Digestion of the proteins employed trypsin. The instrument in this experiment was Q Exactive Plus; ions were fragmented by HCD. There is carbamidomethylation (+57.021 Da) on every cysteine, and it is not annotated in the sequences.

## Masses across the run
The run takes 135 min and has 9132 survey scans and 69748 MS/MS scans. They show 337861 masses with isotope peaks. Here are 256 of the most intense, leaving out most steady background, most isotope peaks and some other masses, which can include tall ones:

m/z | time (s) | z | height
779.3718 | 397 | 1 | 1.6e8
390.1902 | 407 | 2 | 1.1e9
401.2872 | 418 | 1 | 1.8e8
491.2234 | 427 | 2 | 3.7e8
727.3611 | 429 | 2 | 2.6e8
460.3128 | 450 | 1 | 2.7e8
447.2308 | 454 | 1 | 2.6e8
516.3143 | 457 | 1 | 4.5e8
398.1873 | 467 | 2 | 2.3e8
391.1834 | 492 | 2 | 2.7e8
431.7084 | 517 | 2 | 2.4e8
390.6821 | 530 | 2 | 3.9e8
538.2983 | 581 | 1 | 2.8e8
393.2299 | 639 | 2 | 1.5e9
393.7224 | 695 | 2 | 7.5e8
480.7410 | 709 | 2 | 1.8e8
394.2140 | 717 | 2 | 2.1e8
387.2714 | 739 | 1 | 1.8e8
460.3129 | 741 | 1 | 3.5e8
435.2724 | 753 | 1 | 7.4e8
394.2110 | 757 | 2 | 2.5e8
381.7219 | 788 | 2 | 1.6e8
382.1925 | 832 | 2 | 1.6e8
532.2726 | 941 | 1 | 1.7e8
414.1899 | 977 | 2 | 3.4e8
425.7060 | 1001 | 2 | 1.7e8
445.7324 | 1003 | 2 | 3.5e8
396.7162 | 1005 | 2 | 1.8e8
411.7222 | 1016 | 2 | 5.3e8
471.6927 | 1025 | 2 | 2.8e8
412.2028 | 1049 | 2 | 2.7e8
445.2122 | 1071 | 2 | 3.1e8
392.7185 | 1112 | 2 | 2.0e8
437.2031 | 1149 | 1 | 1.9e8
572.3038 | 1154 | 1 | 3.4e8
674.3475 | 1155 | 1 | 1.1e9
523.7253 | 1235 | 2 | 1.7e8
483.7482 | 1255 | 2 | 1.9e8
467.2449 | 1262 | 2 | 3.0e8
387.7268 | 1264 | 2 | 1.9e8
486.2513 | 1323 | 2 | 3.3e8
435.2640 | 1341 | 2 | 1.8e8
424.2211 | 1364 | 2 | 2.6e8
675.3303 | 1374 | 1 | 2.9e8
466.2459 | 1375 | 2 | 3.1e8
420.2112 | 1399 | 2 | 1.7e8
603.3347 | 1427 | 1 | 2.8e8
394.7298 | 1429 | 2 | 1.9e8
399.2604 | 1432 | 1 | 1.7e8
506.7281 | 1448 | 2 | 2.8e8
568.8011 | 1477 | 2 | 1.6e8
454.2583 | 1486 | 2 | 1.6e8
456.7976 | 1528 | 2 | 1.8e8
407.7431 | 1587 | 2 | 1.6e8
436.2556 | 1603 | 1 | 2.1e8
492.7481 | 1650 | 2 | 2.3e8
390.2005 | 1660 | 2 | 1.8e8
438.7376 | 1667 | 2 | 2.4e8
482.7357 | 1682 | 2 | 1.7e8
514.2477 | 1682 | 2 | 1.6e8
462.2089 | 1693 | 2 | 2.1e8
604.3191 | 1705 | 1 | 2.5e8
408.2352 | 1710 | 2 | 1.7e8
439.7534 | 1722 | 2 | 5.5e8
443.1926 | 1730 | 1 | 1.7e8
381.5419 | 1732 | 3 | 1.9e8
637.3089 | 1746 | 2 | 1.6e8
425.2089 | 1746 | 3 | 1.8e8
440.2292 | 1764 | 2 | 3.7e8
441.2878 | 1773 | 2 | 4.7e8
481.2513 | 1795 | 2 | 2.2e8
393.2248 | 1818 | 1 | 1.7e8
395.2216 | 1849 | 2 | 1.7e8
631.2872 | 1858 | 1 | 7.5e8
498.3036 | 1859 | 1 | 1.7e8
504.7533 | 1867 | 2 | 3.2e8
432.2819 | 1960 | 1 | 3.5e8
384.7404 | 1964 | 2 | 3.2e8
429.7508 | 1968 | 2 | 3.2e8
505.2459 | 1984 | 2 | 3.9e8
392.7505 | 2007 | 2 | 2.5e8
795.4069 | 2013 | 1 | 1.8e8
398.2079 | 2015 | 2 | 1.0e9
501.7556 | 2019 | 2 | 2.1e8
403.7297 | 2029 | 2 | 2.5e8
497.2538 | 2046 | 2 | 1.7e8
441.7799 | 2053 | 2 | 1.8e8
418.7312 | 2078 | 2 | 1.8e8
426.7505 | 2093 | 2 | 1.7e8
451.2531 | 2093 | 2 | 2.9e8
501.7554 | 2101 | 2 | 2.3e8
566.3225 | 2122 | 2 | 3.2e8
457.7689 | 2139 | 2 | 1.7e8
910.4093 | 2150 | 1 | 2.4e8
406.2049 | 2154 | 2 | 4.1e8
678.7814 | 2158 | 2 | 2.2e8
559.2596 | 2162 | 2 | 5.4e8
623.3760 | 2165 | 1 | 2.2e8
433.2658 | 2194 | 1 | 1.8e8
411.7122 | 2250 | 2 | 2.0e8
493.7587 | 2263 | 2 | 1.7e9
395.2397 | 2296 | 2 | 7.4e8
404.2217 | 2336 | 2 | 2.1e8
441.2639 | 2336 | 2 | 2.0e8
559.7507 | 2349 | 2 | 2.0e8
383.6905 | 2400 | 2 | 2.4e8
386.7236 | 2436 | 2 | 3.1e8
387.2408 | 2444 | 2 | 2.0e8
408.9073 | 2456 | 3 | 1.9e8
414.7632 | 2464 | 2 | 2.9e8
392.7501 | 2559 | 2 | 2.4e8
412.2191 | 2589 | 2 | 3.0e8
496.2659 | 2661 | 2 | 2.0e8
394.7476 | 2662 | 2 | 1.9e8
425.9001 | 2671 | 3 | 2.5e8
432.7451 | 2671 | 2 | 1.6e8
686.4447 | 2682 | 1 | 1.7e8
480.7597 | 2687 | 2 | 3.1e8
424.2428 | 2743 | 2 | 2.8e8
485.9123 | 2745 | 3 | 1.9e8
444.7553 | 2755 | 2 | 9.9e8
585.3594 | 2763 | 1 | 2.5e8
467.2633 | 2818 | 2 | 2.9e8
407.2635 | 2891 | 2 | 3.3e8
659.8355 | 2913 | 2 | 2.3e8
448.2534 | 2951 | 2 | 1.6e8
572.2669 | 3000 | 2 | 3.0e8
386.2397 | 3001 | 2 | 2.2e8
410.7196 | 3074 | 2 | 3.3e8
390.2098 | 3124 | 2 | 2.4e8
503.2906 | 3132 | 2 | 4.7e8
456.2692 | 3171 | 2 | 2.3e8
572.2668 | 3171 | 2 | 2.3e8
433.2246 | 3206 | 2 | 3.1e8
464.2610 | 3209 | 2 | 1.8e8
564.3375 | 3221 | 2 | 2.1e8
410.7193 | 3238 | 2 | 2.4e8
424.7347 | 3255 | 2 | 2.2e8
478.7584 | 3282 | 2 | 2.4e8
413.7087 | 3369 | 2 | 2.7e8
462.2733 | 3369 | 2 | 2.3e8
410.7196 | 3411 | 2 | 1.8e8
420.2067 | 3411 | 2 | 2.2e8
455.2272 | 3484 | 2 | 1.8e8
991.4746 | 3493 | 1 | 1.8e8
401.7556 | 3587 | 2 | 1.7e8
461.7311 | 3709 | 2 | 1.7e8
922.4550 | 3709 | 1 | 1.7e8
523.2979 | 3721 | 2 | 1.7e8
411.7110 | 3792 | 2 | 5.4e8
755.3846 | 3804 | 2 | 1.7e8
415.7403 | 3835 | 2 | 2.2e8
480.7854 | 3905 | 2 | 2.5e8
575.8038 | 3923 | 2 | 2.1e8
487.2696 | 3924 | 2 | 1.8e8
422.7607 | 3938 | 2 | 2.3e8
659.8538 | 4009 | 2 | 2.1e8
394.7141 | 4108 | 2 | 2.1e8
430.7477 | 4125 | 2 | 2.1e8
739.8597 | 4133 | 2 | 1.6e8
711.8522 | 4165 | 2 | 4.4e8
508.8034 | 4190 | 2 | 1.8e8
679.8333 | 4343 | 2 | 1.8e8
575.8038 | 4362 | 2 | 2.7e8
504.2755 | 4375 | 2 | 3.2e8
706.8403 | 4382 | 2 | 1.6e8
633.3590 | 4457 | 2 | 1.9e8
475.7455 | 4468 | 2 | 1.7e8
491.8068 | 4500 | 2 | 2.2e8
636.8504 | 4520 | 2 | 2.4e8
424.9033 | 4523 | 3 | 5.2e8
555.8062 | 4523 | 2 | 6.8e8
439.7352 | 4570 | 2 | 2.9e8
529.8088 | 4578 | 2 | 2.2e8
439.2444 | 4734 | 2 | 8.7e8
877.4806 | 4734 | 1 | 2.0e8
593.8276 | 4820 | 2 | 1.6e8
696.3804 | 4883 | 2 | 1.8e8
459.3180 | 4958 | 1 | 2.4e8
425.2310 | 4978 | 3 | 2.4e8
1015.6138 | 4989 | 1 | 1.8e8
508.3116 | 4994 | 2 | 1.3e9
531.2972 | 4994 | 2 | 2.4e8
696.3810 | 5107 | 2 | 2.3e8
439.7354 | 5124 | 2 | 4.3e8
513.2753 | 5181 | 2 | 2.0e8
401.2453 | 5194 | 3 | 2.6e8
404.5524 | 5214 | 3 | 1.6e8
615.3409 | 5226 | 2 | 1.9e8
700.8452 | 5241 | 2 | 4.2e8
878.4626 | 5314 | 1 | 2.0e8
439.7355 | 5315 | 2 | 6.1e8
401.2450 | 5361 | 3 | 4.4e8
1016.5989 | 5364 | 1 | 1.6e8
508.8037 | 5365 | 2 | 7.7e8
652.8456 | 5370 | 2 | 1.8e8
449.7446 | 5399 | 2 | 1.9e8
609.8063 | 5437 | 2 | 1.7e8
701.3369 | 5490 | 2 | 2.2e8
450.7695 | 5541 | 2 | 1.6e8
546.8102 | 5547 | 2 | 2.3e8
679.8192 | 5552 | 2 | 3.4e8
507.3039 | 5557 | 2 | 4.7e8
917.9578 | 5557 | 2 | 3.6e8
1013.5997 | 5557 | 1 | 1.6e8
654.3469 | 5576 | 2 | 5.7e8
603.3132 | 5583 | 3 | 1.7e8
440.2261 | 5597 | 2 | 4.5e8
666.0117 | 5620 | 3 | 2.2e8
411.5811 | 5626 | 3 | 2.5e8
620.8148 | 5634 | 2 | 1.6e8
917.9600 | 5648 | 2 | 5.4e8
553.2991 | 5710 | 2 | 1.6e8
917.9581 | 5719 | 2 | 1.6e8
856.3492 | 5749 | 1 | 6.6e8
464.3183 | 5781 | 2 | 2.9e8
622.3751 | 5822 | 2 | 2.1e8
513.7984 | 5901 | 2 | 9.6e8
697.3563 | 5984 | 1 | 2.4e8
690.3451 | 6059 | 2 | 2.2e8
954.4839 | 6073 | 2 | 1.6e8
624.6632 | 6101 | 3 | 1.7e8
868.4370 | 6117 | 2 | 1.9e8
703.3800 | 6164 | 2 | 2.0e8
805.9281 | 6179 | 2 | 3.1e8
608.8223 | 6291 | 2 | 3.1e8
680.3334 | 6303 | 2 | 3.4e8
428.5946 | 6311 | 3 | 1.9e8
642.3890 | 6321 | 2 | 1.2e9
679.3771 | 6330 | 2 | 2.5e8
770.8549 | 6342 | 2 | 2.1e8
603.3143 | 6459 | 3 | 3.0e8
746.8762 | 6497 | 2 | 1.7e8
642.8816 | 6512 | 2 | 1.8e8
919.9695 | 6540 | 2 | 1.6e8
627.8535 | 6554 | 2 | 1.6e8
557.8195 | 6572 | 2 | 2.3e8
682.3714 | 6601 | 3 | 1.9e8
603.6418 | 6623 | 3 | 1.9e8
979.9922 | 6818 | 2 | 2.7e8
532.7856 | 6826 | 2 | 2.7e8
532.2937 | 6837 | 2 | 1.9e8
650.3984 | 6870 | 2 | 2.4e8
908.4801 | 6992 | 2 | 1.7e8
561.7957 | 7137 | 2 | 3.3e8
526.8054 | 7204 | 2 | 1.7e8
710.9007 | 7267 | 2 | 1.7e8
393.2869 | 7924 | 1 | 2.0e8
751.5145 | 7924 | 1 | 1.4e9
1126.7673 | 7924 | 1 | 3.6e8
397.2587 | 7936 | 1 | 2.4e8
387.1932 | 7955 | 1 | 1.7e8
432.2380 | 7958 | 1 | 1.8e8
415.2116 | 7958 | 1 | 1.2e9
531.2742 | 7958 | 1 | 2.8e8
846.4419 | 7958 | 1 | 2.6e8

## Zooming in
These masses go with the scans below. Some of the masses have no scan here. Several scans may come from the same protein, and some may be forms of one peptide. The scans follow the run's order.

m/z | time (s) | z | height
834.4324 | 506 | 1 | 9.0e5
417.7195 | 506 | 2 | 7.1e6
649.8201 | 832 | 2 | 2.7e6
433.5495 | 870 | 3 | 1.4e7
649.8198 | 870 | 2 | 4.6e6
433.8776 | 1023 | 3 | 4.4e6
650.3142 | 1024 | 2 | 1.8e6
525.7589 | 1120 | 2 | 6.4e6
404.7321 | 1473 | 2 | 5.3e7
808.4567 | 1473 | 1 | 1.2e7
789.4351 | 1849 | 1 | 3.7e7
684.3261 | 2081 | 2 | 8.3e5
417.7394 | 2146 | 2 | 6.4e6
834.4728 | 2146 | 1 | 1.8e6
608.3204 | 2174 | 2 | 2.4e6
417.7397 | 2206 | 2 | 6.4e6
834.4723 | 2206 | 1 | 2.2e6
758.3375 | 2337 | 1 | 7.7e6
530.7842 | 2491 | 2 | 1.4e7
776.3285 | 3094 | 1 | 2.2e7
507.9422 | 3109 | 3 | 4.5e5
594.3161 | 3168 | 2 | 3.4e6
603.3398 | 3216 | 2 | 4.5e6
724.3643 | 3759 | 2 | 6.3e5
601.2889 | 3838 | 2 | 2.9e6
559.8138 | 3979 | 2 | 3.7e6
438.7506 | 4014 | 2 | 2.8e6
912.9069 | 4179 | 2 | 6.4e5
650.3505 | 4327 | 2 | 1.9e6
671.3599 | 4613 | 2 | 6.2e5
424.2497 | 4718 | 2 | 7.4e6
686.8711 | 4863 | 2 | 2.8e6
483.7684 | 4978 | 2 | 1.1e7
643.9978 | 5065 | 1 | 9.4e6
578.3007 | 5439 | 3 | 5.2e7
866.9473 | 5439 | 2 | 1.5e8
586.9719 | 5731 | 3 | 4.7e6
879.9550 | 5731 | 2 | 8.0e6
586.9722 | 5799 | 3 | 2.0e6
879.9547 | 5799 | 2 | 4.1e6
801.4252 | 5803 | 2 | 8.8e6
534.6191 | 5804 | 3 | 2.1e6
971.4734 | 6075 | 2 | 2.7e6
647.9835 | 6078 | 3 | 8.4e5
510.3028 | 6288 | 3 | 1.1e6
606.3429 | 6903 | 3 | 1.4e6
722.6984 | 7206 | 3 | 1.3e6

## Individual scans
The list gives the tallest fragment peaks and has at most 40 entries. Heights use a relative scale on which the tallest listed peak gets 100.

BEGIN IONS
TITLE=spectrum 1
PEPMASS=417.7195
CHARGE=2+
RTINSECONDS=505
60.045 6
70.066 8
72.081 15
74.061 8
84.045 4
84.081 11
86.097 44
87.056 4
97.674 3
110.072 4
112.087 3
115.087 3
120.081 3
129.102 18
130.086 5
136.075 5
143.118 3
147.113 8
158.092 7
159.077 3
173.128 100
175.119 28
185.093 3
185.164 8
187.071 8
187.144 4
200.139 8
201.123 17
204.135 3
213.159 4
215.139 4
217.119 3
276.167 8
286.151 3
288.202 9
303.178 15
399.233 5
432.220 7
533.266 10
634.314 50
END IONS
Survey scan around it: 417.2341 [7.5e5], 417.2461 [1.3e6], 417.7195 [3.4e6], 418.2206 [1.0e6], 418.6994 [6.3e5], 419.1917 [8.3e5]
Matches: {"SITTEQR": "85%"}
What each peak is:
ion	m/z
a1	60.045
Imm-T	74.061
Imm-E-H2O	84.045
Imm-L/I	86.097
Imm-R-NH3	112.087
y1-NH3	158.092
a2	173.128
y1	175.119
IT-CO internal	187.144
b2	201.123
IT internal	215.139
y2-NH3	286.151
y2	303.178
y3	432.220
y4	533.266
y5	634.314

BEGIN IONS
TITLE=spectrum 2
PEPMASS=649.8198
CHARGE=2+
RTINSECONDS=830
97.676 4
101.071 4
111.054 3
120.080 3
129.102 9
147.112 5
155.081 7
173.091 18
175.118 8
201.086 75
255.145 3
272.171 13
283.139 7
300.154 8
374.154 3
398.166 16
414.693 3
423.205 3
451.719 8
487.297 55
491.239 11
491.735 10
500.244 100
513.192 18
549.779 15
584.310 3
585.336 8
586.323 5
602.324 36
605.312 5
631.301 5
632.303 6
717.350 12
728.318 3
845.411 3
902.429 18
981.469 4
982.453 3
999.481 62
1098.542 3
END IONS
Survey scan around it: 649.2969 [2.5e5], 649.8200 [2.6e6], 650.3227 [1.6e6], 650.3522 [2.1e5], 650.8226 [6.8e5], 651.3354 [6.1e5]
Matches: {"AEVPGQDN(+0.98)SKPR": "99%"}
What each peak is:
ion	m/z
Imm-Q	101.071
PG internal	155.081
a2	173.091
y1	175.118
b2	201.086
y2-NH3	255.145
y2	272.171
PGQ internal	283.139
b3	300.154
PGQD internal	398.166
y7-NH3++	414.693
y7++	423.205
y8++	451.719
y4	487.297
y9-H2O++	491.239
y9-NH3++	491.735
y9++	500.244
PGQDN(+0.98) internal	513.192
y10++	549.779
y5-H2O	584.310
y5	602.324
y6	717.350
y7	845.411
y8	902.429
y9-H2O	981.469
y9-NH3	982.453
y9	999.481
y10	1098.542

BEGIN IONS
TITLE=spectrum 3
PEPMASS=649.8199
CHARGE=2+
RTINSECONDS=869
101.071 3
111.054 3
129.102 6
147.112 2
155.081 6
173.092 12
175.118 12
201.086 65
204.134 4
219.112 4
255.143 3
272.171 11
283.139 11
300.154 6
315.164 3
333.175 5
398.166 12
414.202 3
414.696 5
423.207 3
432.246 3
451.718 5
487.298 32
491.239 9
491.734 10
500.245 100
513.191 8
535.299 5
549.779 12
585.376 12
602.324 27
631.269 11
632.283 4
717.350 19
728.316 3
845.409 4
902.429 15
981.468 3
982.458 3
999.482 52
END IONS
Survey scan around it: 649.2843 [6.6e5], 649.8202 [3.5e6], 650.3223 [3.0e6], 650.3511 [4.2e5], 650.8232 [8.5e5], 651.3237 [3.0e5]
Same precursor as scan 2. Recurring here: scan 2's y6, y7, y7++, y8, y8++, y9, y9++ and y10++.
Matches: {"AEVPGQDN(+0.98)SKPR": "99%"}
What each peak is:
ion	m/z
Imm-Q	101.071
PG internal	155.081
a2	173.092
y1	175.118
b2	201.086
y2-NH3	255.143
y2	272.171
PGQ internal	283.139
b3	300.154
PGQD internal	398.166
y7-H2O++	414.202
y7-NH3++	414.696
y7++	423.207
y8++	451.718
y4	487.298
y9-H2O++	491.239
y9-NH3++	491.734
y9++	500.245
PGQDN(+0.98) internal	513.191
y10++	549.779
y5	602.324
y6	717.350
y7	845.409
y8	902.429
y9-H2O	981.468
y9-NH3	982.458
y9	999.482

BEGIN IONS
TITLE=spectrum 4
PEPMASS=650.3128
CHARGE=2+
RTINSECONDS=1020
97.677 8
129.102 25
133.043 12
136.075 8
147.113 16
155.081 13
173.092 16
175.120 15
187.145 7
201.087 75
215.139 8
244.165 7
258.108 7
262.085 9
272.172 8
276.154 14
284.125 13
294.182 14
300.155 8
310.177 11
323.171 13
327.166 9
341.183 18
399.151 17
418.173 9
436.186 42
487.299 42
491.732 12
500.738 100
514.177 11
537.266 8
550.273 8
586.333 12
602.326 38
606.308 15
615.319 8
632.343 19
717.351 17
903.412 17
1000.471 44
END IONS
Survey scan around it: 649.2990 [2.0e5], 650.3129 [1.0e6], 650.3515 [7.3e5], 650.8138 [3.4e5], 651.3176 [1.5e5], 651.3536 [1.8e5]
Against scan 3, the neutral mass is about 0.99 Da heavier. Shared peaks include that scan's b2, b3, y1, y2, y4, y5 and y6. Moved by the same mass, divided by the ion's charge: scan 3's y8 to 903.412, y9 to 1000.471, y9++ to 500.738, y10++ to 550.273.
Matches: {"AEVPGQ(+0.98)DN(+0.98)SKPR": "95%"}
What each peak is:
ion	m/z
PG internal	155.081
a2	173.092
y1	175.120
b2	201.087
y2	272.172
PGQ(+0.98) internal	284.125
b3	300.155
PGQ(+0.98)D internal	399.151
y4	487.299
y9-H2O++	491.732
y9++	500.738
PGQ(+0.98)DN(+0.98) internal	514.177
y10++	550.273
y5	602.326
y6	717.351
y8	903.412
y9	1000.471

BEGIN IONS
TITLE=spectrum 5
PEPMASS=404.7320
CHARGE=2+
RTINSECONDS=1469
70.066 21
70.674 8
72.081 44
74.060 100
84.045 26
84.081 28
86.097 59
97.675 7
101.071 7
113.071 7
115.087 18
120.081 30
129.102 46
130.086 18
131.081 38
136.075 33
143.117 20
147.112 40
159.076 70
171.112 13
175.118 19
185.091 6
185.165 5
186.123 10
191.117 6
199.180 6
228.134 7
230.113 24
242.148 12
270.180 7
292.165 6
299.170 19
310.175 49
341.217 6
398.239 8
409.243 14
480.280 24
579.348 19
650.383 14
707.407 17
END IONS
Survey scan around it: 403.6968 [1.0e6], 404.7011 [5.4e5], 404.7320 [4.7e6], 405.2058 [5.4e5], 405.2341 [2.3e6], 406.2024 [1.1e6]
Matches: {"TGAVAVYK": "99%"}
What each peak is:
ion	m/z
Imm-V	72.081
a1	74.060
Imm-K-NH3	84.081
y1-H2O	129.102
y1-NH3	130.086
a2	131.081
Imm-Y	136.075
AV-CO internal	143.117
y1	147.112
b2	159.076
AV internal	171.112
GAV internal	228.134
b3	230.113
AVA internal	242.148
VAV internal	270.180
y2-H2O	292.165
GAVA internal	299.170
y2	310.175
AVAV internal	341.217
y3	409.243
y4	480.280
y5	579.348
y6	650.383
y7	707.407

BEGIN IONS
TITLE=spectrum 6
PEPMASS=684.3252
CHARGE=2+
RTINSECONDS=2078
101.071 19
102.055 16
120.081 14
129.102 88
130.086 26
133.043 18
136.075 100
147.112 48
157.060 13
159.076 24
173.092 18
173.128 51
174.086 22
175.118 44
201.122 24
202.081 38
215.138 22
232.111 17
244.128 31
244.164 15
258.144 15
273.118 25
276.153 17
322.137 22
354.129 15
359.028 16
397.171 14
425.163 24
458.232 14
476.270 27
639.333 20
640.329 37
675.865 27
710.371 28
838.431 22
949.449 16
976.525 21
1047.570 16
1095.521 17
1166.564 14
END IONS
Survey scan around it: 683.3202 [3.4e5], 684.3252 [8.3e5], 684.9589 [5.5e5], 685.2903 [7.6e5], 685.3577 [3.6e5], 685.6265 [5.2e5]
Matches: {"NSAEQQAYSIEK": "99%"}
What each peak is:
ion	m/z
Imm-Q	101.071
Imm-E	102.055
y1-H2O	129.102
y1-NH3	130.086
Imm-Y	136.075
y1	147.112
SA internal	159.076
SI-CO internal	173.128
a2	174.086
SI internal	201.122
b2	202.081
y2-H2O	258.144
b3	273.118
y2	276.153
AYS internal	322.137
y4	476.270
y5	639.333
y6	710.371
y7	838.431
y8-NH3	949.449
y9	1095.521
y10	1166.564

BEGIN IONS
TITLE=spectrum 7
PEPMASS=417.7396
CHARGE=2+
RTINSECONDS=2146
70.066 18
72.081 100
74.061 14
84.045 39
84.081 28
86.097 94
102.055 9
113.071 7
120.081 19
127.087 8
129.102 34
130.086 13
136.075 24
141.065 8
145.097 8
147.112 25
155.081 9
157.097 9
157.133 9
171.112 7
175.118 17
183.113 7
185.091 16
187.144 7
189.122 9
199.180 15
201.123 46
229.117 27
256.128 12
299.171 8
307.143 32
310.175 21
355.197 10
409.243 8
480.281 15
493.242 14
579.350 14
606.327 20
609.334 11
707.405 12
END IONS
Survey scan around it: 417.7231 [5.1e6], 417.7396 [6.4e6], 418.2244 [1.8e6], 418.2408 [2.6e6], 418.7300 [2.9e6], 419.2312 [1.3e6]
Compared with scan 5, the neutral mass is about 26.02 Da heavier. Recurring here: scan 5's y1, y2, y3, y4, y5 and y7. Shifted by that mass: scan 5's b2 to 185.091, b3 to 256.128.
Matches: {"(+26.02)-TGAVAVYK": "85%"}
What each peak is:
ion	m/z
Imm-V	72.081
Imm-T	74.061
Imm-K-NH3	84.081
y1-H2O	129.102
y1-NH3	130.086
Imm-Y	136.075
y1	147.112
a2	157.097
b2	185.091
b3	256.128
GAVA internal	299.171
y2	310.175
b4	355.197
y3	409.243
y4	480.281
y5	579.350
y7	707.405

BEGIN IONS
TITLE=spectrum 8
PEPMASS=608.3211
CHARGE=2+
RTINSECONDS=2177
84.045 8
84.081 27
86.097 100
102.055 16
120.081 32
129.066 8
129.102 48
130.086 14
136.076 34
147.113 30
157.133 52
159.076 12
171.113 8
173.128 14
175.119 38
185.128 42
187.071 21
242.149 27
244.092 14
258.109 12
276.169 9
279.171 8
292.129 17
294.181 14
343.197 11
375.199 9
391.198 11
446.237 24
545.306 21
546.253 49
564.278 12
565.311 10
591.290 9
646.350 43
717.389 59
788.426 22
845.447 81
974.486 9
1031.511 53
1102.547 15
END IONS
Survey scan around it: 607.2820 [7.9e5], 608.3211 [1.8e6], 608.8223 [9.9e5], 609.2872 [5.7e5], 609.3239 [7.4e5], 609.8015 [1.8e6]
Matches: {"LAGEGAATVAAER": "99%"}
What each peak is:
ion	m/z
Imm-E-H2O	84.045
Imm-L/I	86.097
Imm-E	102.055
AG internal	129.066
a2	157.133
GE-CO internal	159.076
VA internal	171.113
y1	175.119
b2	185.128
GE internal	187.071
b3	242.149
GEG internal	244.092
AGE internal	258.109
AATV internal	343.197
y3	375.199
y4	446.237
y5	545.306
y6	646.350
y7	717.389
y8	788.426
y9	845.447
y10	974.486
y11	1031.511
y12	1102.547

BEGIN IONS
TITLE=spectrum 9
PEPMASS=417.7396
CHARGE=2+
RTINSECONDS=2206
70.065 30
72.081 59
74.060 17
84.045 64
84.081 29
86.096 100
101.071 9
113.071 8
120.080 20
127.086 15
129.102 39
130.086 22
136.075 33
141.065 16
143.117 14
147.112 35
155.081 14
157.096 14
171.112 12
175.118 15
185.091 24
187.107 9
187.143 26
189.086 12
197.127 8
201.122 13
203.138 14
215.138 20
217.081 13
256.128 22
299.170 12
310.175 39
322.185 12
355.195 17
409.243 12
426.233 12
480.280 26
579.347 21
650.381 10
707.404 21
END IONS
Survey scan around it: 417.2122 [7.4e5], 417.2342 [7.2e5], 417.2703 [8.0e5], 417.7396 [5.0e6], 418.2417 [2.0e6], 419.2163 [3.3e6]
The same precursor as scan 7. The peaks in common include that scan's b3, b4, y1, y2, y3, y4, y5 and y7.
Matches: {"(+26.02)-TGAVAVYK": "90%"}
What each peak is:
ion	m/z
Imm-V	72.081
Imm-T	74.060
Imm-K-NH3	84.081
y1-H2O	129.102
y1-NH3	130.086
Imm-Y	136.075
AV-CO internal	143.117
y1	147.112
a2	157.096
AV internal	171.112
b2	185.091
b3	256.128
GAVA internal	299.170
y2	310.175
b4	355.195
y3	409.243
b5	426.233
y4	480.280
y5	579.347
y6	650.381
y7	707.404

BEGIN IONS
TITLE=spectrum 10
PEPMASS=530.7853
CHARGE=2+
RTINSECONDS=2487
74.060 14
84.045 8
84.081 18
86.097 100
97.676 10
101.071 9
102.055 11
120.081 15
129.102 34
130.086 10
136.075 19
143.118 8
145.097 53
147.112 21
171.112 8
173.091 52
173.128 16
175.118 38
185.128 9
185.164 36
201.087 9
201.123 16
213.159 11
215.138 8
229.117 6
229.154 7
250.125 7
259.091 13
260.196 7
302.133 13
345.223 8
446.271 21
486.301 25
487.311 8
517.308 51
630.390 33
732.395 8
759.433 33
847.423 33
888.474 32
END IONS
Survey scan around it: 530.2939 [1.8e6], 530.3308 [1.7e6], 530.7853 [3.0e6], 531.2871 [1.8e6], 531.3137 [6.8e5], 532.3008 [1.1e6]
Matches: {"TAEEIATAVR": "99%"}
What each peak is:
ion	m/z
a1	74.060
Imm-E-H2O	84.045
Imm-L/I	86.097
Imm-E	102.055
AV-CO internal	143.118
a2	145.097
AV internal	171.112
b2	173.091
y1	175.118
IA internal	185.128
AE internal	201.087
EE internal	259.091
b3	302.133
y3	345.223
y4	446.271
y5	517.308
y6	630.390
y7	759.433
y8	888.474

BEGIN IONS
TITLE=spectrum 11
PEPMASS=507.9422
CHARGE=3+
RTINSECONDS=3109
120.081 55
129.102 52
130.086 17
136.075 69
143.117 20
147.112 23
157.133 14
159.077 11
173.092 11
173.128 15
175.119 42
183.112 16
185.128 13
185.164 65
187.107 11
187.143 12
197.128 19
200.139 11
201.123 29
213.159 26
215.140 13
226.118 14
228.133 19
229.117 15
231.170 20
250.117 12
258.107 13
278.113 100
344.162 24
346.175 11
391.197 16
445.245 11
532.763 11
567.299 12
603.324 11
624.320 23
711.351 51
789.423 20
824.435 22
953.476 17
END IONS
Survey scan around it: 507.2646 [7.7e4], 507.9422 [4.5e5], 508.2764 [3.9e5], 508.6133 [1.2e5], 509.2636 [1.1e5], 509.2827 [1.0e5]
Matches: {"LVEVQEISGPSHAR": "90%"}
What each peak is:
ion	m/z
y1	175.119
a2	185.164
b2	213.159
y10-NH3++	532.763
y5	567.299
y6	624.320
y7	711.351
y8	824.435
y9	953.476

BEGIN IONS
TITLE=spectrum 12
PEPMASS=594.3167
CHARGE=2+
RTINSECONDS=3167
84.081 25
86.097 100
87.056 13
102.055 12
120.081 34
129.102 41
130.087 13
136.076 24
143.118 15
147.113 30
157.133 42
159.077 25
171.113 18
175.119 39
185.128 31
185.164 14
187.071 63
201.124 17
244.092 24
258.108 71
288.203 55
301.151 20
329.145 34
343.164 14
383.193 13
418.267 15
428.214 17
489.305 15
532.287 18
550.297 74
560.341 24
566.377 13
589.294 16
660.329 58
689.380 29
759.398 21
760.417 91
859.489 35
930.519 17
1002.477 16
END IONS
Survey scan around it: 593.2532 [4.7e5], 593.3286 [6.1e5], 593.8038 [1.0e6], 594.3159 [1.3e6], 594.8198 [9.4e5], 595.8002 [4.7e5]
Matches: {"GEAAVAEAAGTLK": "99%"}
What each peak is:
ion	m/z
Imm-K-NH3	84.081
Imm-L/I	86.097
Imm-E	102.055
y1-H2O	129.102
y1-NH3	130.087
AV-CO internal	143.118
y1	147.113
a2	159.077
AV internal	171.113
b2	187.071
b3	258.108
a4	301.151
b4	329.145
AEAA internal	343.164
y4	418.267
b5	428.214
y5	489.305
y6	560.341
y7	689.380
y8	760.417
y9	859.489
y10	930.519

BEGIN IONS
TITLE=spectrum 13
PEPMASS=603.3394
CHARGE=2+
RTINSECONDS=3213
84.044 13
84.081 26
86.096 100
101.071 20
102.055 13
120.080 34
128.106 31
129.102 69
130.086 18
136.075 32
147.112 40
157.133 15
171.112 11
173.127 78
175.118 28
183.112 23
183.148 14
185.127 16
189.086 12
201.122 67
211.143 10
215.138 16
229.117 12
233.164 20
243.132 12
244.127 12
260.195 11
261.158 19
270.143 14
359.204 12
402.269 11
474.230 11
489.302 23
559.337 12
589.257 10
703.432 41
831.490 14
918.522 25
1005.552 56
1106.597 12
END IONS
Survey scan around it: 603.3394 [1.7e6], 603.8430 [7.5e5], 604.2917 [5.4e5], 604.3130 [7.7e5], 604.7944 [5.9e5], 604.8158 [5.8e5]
Matches: {"VTSSQTLSAALK": "99%"}
What each peak is:
ion	m/z
Imm-Q-NH3	84.044
Imm-K-NH3	84.081
Imm-L/I	86.096
Imm-Q	101.071
y1-H2O	129.102
y1-NH3	130.086
y1	147.112
AL-CO internal	157.133
a2	173.127
b2-H2O	183.112
AL internal	185.127
TS internal	189.086
b2	201.122
TL internal	215.138
y2	260.195
b3-H2O	270.143
y4	402.269
y5	489.302
y7	703.432
y8	831.490
y9	918.522
y10	1005.552
y11	1106.597

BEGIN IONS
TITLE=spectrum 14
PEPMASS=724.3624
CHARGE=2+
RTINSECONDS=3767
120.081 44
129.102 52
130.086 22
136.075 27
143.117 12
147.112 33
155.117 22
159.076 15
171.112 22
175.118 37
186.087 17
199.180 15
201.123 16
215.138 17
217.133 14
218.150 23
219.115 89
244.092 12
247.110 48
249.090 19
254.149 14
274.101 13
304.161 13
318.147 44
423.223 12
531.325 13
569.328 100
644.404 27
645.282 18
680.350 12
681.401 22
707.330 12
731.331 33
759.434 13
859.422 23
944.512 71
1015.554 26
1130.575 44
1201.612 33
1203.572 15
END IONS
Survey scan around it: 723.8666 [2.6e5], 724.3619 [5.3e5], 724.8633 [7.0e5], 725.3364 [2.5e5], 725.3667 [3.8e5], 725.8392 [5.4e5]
Matches: {"M(+15.99)VADAGGADISVAVR": "99%"}
What each peak is:
ion	m/z
y1	175.118
AGG internal	186.087
a2	219.115
DAG internal	244.092
b2	247.110
b3-CH4SO	254.149
b3	318.147
y5	531.325
y6	644.404
y7	759.434
y10	944.512
y11	1015.554
y12	1130.575
y13	1201.612

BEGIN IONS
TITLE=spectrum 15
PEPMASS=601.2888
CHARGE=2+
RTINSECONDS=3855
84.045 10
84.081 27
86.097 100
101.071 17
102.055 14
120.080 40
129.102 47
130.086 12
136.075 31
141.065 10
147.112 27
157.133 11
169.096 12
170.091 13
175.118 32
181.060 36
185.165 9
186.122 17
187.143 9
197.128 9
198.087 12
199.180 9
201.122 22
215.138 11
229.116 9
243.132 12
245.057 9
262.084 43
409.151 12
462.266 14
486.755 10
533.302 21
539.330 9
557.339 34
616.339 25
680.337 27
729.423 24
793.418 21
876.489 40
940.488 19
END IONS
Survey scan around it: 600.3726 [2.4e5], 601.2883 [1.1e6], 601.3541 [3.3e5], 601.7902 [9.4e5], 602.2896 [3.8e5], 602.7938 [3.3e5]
Matches: {"NM(+15.99)FLM(+15.99)ASISR": "99%"}
What each peak is:
ion	m/z
Imm-L/I	86.097
Imm-F	120.080
y1	175.118
b2-CH4SO	198.087
b2-NH3	245.057
b2	262.084
b3	409.151
y4	462.266
y5	533.302
y6-CH4SO	616.339
y6	680.337
y7-CH4SO	729.423
y7	793.418
y8-CH4SO	876.489
y8	940.488

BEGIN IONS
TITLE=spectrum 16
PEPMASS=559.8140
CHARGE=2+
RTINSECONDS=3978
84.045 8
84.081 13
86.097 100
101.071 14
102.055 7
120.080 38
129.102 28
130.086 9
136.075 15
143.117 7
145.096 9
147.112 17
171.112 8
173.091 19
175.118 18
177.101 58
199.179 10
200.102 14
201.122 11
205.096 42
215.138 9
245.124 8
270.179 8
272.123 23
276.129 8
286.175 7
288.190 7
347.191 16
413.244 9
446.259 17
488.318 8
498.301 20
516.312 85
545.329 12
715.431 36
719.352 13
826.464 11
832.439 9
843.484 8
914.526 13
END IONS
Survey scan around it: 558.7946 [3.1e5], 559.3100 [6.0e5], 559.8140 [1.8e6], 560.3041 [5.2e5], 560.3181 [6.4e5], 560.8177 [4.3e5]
Matches: {"GFAQGIVVAEK": "99%"}
What each peak is:
ion	m/z
Imm-E-H2O	84.045
Imm-K-NH3	84.081
Imm-L/I	86.097
Imm-Q	101.071
Imm-E	102.055
Imm-F	120.080
y1-H2O	129.102
y1-NH3	130.086
GI-CO internal	143.117
y1	147.112
GI internal	171.112
a2	177.101
AQ internal	200.102
b2	205.096
GIV internal	270.179
y3	347.191
y8-H2O++	413.244
y4	446.259
y5	545.329
y7	715.431
y8-NH3	826.464
y9	914.526

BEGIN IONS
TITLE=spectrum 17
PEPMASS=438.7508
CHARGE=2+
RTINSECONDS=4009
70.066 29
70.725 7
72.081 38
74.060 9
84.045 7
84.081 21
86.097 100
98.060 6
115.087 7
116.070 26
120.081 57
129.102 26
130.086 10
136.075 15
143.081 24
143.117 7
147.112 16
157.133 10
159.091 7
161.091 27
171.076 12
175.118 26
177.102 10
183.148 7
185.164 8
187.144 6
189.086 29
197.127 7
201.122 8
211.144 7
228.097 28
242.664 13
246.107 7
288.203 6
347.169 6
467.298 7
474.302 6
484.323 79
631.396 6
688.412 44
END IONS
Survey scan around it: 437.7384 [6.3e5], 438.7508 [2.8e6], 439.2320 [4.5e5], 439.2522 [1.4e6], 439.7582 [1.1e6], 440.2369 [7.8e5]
Matches: {"STGFPVLR": "98%"}
What each peak is:
ion	m/z
Imm-P	70.066
Imm-V	72.081
Imm-T	74.060
Imm-L/I	86.097
Imm-F	120.081
a2	161.091
b2-H2O	171.076
y1	175.118
b2	189.086
PV internal	197.127
b3-H2O	228.097
y4++	242.664
b3	246.107
y2	288.203
y4-NH3	467.298
y4	484.323
y5	631.396
y6	688.412

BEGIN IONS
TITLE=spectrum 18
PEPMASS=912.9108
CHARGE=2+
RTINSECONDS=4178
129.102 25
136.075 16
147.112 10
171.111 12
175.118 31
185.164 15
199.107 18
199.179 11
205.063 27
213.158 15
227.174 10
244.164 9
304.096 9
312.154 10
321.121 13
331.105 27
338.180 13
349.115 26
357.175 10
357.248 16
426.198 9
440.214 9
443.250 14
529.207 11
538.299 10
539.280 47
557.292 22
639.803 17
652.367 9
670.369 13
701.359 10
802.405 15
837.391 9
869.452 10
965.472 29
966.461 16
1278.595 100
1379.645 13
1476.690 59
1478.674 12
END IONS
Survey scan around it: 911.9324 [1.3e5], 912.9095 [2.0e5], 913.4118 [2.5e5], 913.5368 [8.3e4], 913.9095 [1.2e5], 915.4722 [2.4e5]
Matches: {"M(+15.99)GGSPTPTDYTYTVYR": "99%"}
What each peak is:
ion	m/z
Imm-Y	136.075
PT-CO internal	171.111
y1	175.118
PT internal	199.107
b2	205.063
a4	321.121
b4-H2O	331.105
y2	338.180
b4	349.115
b6-H2O	529.207
y4	538.299
y10++	639.803
y5	701.359
y6	802.405
y7	965.472
y10	1278.595
y11	1379.645
y12	1476.690

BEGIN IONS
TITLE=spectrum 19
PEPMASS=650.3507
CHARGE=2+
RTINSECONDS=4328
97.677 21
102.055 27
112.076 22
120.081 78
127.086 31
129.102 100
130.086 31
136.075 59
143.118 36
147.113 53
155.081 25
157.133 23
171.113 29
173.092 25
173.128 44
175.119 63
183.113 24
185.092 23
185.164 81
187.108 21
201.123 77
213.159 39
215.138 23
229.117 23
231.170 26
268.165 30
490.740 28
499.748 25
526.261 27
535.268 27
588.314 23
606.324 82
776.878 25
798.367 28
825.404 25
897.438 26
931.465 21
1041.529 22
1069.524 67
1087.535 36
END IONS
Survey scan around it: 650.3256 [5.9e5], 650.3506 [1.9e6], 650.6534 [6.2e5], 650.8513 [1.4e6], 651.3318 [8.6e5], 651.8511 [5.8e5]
Matches: no confident match

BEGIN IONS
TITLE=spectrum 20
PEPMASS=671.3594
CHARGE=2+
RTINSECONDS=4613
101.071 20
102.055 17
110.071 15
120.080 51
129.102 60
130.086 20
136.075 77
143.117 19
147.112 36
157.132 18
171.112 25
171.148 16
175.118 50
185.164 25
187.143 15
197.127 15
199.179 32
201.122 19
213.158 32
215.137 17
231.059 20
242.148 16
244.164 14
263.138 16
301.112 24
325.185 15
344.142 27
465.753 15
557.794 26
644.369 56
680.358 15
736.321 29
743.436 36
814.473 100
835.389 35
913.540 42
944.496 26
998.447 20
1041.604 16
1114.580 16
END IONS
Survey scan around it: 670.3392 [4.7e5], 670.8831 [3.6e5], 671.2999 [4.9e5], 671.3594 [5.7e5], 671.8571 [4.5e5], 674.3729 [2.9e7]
Matches: {"DGQQVAVGEVLAR": "99%"}
What each peak is:
ion	m/z
Imm-Q	101.071
Imm-E	102.055
y1	175.118
b3	301.112
y6	644.369
y7	743.436
y8	814.473
y9	913.540
y10	1041.604

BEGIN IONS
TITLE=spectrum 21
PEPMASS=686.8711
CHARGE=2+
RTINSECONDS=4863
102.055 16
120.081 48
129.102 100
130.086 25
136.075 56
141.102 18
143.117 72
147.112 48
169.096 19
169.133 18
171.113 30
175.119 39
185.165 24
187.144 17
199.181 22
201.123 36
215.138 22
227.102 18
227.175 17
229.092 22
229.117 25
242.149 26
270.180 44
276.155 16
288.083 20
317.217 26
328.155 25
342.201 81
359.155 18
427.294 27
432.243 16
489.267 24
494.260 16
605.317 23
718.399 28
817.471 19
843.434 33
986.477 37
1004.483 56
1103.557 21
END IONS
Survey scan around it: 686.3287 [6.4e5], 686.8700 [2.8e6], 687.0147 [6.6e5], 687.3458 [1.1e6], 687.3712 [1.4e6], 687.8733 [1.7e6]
Matches: {"VGIVGSEELGN(+0.98)GLK": "90%"}
What each peak is:
ion	m/z
Imm-E	102.055
a2	129.102
y1-NH3	130.086
y1	147.112
b3	270.180
y3	317.217
y4	432.243
y5	489.267
y10-H2O	986.477
y10	1004.483
y11	1103.557

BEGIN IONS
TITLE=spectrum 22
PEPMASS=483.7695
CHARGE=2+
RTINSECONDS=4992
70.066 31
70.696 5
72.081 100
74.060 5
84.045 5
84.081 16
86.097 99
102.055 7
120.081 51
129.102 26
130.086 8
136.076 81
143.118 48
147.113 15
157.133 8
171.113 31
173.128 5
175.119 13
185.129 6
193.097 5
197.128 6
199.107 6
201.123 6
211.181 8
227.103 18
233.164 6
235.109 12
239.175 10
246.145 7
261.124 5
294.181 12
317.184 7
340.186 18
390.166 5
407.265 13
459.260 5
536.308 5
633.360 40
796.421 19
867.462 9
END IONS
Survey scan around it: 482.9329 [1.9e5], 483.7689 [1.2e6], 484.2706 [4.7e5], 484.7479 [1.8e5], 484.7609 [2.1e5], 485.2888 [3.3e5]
Matches: {"VAYPELFK": "99%"}
What each peak is:
ion	m/z
Imm-P	70.066
Imm-V	72.081
Imm-E-H2O	84.045
Imm-K-NH3	84.081
Imm-L/I	86.097
Imm-E	102.055
Imm-F	120.081
y1-H2O	129.102
y1-NH3	130.086
Imm-Y	136.076
a2	143.118
y1	147.113
b2	171.113
PE-CO internal	199.107
PE internal	227.103
AY internal	235.109
YP internal	261.124
y2	294.181
y5++	317.184
PEL internal	340.186
YPE internal	390.166
y3	407.265
y4	536.308
y5	633.360
y6	796.421
y7	867.462

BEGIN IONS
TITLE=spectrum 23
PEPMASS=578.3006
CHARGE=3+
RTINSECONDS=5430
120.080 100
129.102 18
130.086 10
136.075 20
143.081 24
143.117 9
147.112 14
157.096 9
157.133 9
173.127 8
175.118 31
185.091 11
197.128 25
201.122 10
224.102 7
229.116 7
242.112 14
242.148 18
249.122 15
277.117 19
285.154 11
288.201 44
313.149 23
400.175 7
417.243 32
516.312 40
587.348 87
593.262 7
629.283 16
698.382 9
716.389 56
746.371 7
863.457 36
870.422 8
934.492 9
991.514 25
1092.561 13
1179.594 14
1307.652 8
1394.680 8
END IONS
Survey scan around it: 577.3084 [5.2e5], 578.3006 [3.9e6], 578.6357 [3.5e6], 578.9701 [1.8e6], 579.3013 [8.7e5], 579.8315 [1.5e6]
Matches: {"AAVPSGASTGAFEAVELR": "99%"}
What each peak is:
ion	m/z
Imm-F	120.080
b2	143.081
PS-CO internal	157.096
y1	175.118
PS internal	185.091
VP internal	197.128
VE-CO internal	201.122
PSG-H2O internal	224.102
VE internal	229.116
PSG internal	242.112
b3	242.148
FE-CO internal	249.122
FE internal	277.117
y2	288.201
PSGA internal	313.149
y3	417.243
y4	516.312
y5	587.348
y6-H2O	698.382
y6	716.389
y15++	746.371
y7	863.457
b11	870.422
y8	934.492
y9	991.514
y10	1092.561
y11	1179.594
y13	1307.652
y14	1394.680

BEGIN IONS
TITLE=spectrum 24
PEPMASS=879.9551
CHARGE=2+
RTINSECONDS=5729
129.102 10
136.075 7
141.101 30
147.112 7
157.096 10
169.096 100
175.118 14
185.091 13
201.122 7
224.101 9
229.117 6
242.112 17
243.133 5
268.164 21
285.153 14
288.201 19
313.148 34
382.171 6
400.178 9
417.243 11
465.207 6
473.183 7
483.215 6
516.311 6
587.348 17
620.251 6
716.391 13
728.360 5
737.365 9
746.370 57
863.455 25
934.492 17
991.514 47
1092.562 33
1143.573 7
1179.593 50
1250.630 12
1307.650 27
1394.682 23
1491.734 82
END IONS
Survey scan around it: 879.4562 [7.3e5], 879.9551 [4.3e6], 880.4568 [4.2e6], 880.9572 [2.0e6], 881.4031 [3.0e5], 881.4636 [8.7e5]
Against scan 23, the neutral mass is about 26.02 Da heavier. Recurring here: scan 23's y7, y8, y9, y10, y11, y13, y14 and y15++. Shifted by that mass: that scan's b2 to 169.096, b3 to 268.164.
Matches: {"(+26.02)-AAVPSGASTGAFEAVELR": "85%"}
What each peak is:
ion	m/z
a2	141.101
PS-CO internal	157.096
b2	169.096
y1	175.118
PS internal	185.091
VE-CO internal	201.122
PSG-H2O internal	224.101
VE internal	229.117
PSG internal	242.112
EL internal	243.133
b3	268.164
y2	288.201
PSGA internal	313.148
PSGAS internal	400.178
y3	417.243
y4	516.311
y5	587.348
y6	716.391
y15-H2O++	737.365
y15++	746.370
y7	863.455
y8	934.492
y9	991.514
y10	1092.562
y11	1179.593
y12	1250.630
y13	1307.650
y14	1394.682
y15	1491.734

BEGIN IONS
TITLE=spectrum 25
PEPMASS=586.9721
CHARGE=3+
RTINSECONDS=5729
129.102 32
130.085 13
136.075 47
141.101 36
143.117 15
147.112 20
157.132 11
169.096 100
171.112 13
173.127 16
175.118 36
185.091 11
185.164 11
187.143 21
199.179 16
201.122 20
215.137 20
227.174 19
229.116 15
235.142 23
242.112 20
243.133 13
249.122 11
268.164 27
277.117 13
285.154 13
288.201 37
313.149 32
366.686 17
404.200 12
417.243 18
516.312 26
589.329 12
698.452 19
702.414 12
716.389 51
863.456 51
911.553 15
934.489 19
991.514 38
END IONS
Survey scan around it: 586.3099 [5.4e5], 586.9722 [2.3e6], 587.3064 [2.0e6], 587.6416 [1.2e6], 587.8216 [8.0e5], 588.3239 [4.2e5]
Same neutral mass as scan 24, at another charge and at about the same time. Shared peaks include that scan's y1, y2, y3, y4, y6, y7, y8 and y9.
Matches: {"(+26.02)-AAVPSGASTGAFEAVELR": "85%"}
What each peak is:
ion	m/z
a2	141.101
AV-CO internal	143.117
b2	169.096
AV internal	171.112
y1	175.118
PS internal	185.091
VE-CO internal	201.122
EL-CO internal	215.137
VE internal	229.116
PSG internal	242.112
EL internal	243.133
FE-CO internal	249.122
b3	268.164
FE internal	277.117
y2	288.201
PSGA internal	313.149
y3	417.243
y4	516.312
y6	716.389
y7	863.456
y8	934.489
y9	991.514

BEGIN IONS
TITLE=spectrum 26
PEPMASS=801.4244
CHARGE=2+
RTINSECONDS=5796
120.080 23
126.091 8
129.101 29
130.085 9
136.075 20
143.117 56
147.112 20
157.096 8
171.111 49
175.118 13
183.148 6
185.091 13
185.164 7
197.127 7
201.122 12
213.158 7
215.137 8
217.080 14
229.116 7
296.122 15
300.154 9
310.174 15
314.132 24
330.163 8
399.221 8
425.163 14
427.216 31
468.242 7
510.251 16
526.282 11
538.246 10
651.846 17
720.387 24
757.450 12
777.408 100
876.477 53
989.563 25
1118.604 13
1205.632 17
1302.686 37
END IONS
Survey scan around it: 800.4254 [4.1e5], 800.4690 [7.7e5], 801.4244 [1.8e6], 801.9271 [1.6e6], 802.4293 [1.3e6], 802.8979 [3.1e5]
Matches: {"AVEPSELVGPIAEYK": "99%"}
What each peak is:
ion	m/z
y1-H2O	129.101
y1-NH3	130.085
Imm-Y	136.075
a2	143.117
y1	147.112
VG internal	157.096
b2	171.111
PS internal	185.091
LV-CO internal	185.164
VE-CO internal	201.122
LV internal	213.158
SE internal	217.080
VE internal	229.116
EPS-H2O internal	296.122
b3	300.154
y2	310.174
EPS internal	314.132
SEL internal	330.163
ELVG internal	399.221
PSEL internal	427.216
y4	510.251
PSELV internal	526.282
y12++	651.846
y6	720.387
y7	777.408
y8	876.477
y9	989.563
y10	1118.604
y11	1205.632
y12	1302.686

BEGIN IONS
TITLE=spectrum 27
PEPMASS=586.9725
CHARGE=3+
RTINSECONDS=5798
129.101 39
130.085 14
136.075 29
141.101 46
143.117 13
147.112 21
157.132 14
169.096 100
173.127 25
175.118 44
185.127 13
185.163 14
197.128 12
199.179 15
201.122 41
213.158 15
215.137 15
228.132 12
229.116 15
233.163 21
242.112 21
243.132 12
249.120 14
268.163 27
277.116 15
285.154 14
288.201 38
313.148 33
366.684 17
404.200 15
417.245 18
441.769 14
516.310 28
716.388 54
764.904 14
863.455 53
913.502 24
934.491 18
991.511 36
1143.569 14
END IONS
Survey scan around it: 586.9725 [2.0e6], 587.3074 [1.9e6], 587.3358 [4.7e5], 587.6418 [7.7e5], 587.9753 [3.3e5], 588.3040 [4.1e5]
Same neutral mass as scan 24, in a different charge state. Recurring here: that scan's y1, y2, y3, y4, y6, y7, y8 and y9.
Matches: {"(+26.02)-AAVPSGASTGAFEAVELR": "85%"}
What each peak is:
ion	m/z
a2	141.101
b2	169.096
y1	175.118
VP internal	197.128
VE-CO internal	201.122
EL-CO internal	215.137
VE internal	229.116
PSG internal	242.112
EL internal	243.132
FE-CO internal	249.120
b3	268.163
FE internal	277.116
y2	288.201
PSGA internal	313.148
y3	417.245
y4	516.310
y6	716.388
y7	863.455
y8	934.491
y9	991.511

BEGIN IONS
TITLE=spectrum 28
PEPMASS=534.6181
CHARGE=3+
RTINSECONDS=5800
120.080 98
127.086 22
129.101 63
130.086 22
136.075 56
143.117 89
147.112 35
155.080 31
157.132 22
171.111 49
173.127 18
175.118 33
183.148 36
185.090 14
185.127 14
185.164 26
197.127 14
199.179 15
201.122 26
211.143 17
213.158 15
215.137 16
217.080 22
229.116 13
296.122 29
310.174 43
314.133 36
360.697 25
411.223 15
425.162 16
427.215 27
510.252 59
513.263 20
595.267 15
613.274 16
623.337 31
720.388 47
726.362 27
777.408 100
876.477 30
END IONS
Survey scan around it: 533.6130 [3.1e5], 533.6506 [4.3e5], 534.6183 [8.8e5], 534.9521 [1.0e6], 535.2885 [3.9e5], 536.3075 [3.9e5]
Same neutral mass as scan 26, in a different charge state and at about the same time. Shared peaks include that scan's b2, y1, y2, y4, y6, y7 and y8.
Matches: {"AVEPSELVGPIAEYK": "99%"}
What each peak is:
ion	m/z
GP-CO internal	127.086
y1-H2O	129.101
y1-NH3	130.086
Imm-Y	136.075
a2	143.117
y1	147.112
GP internal	155.080
IA-CO internal	157.132
b2	171.111
PI-CO internal	183.148
PS internal	185.090
IA internal	185.127
LV-CO internal	185.164
VE-CO internal	201.122
PI internal	211.143
LV internal	213.158
SE internal	217.080
VE internal	229.116
EPS-H2O internal	296.122
y2	310.174
EPS internal	314.133
y6++	360.697
PIAE internal	411.223
PSEL internal	427.215
y4	510.252
b6-H2O	595.267
b6	613.274
y5	623.337
y6	720.388
b7	726.362
y7	777.408
y8	876.477

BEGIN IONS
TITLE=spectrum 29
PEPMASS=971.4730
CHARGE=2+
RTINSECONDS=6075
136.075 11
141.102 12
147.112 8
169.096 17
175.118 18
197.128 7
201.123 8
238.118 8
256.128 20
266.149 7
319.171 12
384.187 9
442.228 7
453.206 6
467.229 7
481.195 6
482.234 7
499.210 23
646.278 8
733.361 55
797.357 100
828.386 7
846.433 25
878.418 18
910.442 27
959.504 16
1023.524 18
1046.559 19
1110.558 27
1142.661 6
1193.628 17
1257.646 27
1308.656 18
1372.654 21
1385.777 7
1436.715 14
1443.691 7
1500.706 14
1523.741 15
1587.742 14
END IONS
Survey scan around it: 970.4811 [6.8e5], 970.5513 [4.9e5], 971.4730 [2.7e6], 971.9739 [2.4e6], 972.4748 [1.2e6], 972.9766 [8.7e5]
Matches: {"VSPASGADFSLLPM(+15.99)AYGSR": "99%"}
What each peak is:
ion	m/z
Imm-Y	136.075
b2-H2O	169.096
y1	175.118
SL internal	201.123
SPA-H2O internal	238.118
SPA internal	256.128
b3-H2O	266.149
y3	319.171
PASGA internal	384.187
b5	442.228
y4	482.234
PASGAD internal	499.210
y7-CH4SO	733.361
y7	797.357
y17++	878.418
y8	910.442
y9	1023.524
y10-CH4SO	1046.559
y10	1110.558
y11-CH4SO	1193.628
y12-CH4SO	1308.656
y12	1372.654
y14-CH4SO	1436.715
y13	1443.691
y14	1500.706
y15-CH4SO	1523.741
y15	1587.742

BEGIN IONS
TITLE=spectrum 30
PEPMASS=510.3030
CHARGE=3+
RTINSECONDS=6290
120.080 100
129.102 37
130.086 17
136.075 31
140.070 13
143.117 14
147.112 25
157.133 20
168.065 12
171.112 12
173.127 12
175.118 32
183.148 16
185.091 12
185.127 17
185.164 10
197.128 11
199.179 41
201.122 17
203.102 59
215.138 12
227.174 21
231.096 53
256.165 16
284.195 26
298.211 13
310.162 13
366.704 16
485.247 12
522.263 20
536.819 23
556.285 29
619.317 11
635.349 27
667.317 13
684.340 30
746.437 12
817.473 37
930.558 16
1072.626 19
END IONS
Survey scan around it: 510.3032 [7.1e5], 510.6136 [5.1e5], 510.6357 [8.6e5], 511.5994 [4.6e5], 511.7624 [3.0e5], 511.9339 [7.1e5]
Matches: {"TELIAAIAEKAGLTK": "90%"}
What each peak is:
ion	m/z
y1-H2O	129.102
y1-NH3	130.086
y1	147.112
y4-NH3++	201.122
a2	203.102
b2	231.096
IAA internal	256.165
LIA internal	298.211
y11++	536.819
y7	746.437
y8	817.473
y9	930.558
y11	1072.626

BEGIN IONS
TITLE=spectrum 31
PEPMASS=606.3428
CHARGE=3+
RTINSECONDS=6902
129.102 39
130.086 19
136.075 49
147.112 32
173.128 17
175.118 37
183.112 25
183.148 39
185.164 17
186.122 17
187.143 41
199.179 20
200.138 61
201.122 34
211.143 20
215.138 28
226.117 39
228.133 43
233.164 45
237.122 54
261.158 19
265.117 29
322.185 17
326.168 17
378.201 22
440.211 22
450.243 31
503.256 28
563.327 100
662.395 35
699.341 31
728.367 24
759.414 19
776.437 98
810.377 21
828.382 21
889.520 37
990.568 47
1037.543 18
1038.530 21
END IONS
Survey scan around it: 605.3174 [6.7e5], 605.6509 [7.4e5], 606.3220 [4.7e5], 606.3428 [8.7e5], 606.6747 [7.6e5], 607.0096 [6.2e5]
Matches: {"FLQNPQVTLNVLQFR": "99%"}
What each peak is:
ion	m/z
VT-CO internal	173.128
y1	175.118
VT-H2O internal	183.112
TL-CO internal	187.143
QV-CO internal	200.138
VT internal	201.122
TL internal	215.138
PQ internal	226.117
QV internal	228.133
a2	233.164
b2	261.158
y2	322.185
y3	450.243
b4	503.256
y4	563.327
y5	662.395
b6	728.367
y6-NH3	759.414
y6	776.437
y7	889.520
y8	990.568

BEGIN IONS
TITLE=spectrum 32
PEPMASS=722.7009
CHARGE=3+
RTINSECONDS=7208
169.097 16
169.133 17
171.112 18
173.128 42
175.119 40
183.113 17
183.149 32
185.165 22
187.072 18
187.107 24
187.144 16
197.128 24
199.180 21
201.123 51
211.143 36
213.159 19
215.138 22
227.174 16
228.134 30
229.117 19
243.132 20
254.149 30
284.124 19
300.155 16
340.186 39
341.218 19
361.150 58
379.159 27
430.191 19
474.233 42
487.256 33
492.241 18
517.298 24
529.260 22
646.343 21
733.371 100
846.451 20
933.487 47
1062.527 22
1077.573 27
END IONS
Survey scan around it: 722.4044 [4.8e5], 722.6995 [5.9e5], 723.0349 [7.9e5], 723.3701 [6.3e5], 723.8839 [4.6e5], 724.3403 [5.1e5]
Matches: {"DSVGAVILGEYESISEGDVVK": "90%"}
What each peak is:
ion	m/z
y3++	173.128
VGA internal	228.134
b3-H2O	284.124
LGE internal	300.155
GAVI internal	341.218
b5	430.191
y5	517.298
b6	529.260
y6	646.343
y7	733.371
y8	846.451
y9	933.487
y10	1062.527

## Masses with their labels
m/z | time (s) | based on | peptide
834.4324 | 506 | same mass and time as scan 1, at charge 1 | SITTEQR
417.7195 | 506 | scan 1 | SITTEQR
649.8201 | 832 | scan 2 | AEVPGQDN(+0.98)SKPR
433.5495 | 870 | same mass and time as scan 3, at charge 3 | AEVPGQDN(+0.98)SKPR
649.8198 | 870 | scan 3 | AEVPGQDN(+0.98)SKPR
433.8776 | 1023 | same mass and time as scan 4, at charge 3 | AEVPGQ(+0.98)DN(+0.98)SKPR
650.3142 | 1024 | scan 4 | AEVPGQ(+0.98)DN(+0.98)SKPR
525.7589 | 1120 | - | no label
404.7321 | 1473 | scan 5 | TGAVAVYK
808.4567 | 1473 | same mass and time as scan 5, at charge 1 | TGAVAVYK
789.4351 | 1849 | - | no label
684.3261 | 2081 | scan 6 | NSAEQQAYSIEK
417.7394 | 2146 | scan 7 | (+26.02)-TGAVAVYK
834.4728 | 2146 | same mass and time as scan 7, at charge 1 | (+26.02)-TGAVAVYK
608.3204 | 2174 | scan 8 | LAGEGAATVAAER
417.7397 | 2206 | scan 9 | (+26.02)-TGAVAVYK
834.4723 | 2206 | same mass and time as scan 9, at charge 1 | (+26.02)-TGAVAVYK
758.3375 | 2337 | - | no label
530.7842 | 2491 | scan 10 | TAEEIATAVR
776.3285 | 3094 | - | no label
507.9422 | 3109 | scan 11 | LVEVQEISGPSHAR
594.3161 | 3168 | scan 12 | GEAAVAEAAGTLK
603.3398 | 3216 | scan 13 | VTSSQTLSAALK
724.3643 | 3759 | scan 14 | M(+15.99)VADAGGADISVAVR
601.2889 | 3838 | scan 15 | NM(+15.99)FLM(+15.99)ASISR
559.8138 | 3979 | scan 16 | GFAQGIVVAEK
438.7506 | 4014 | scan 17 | STGFPVLR
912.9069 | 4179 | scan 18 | M(+15.99)GGSPTPTDYTYTVYR
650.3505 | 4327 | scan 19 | no label
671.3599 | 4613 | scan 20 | DGQQVAVGEVLAR
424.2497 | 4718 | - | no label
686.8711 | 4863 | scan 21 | VGIVGSEELGN(+0.98)GLK
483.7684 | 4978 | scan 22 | VAYPELFK
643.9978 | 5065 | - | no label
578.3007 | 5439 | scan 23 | AAVPSGASTGAFEAVELR
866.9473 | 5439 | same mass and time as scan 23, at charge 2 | AAVPSGASTGAFEAVELR
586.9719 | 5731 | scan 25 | (+26.02)-AAVPSGASTGAFEAVELR
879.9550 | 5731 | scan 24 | (+26.02)-AAVPSGASTGAFEAVELR
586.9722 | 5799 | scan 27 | (+26.02)-AAVPSGASTGAFEAVELR
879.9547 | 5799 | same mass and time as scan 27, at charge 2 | (+26.02)-AAVPSGASTGAFEAVELR
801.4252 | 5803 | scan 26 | AVEPSELVGPIAEYK
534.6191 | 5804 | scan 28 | AVEPSELVGPIAEYK
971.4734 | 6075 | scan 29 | VSPASGADFSLLPM(+15.99)AYGSR
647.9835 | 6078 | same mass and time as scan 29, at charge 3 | VSPASGADFSLLPM(+15.99)AYGSR
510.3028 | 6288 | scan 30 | TELIAAIAEKAGLTK
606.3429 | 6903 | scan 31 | FLQNPQVTLNVLQFR
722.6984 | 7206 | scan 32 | DSVGAVILGEYESISEGDVVK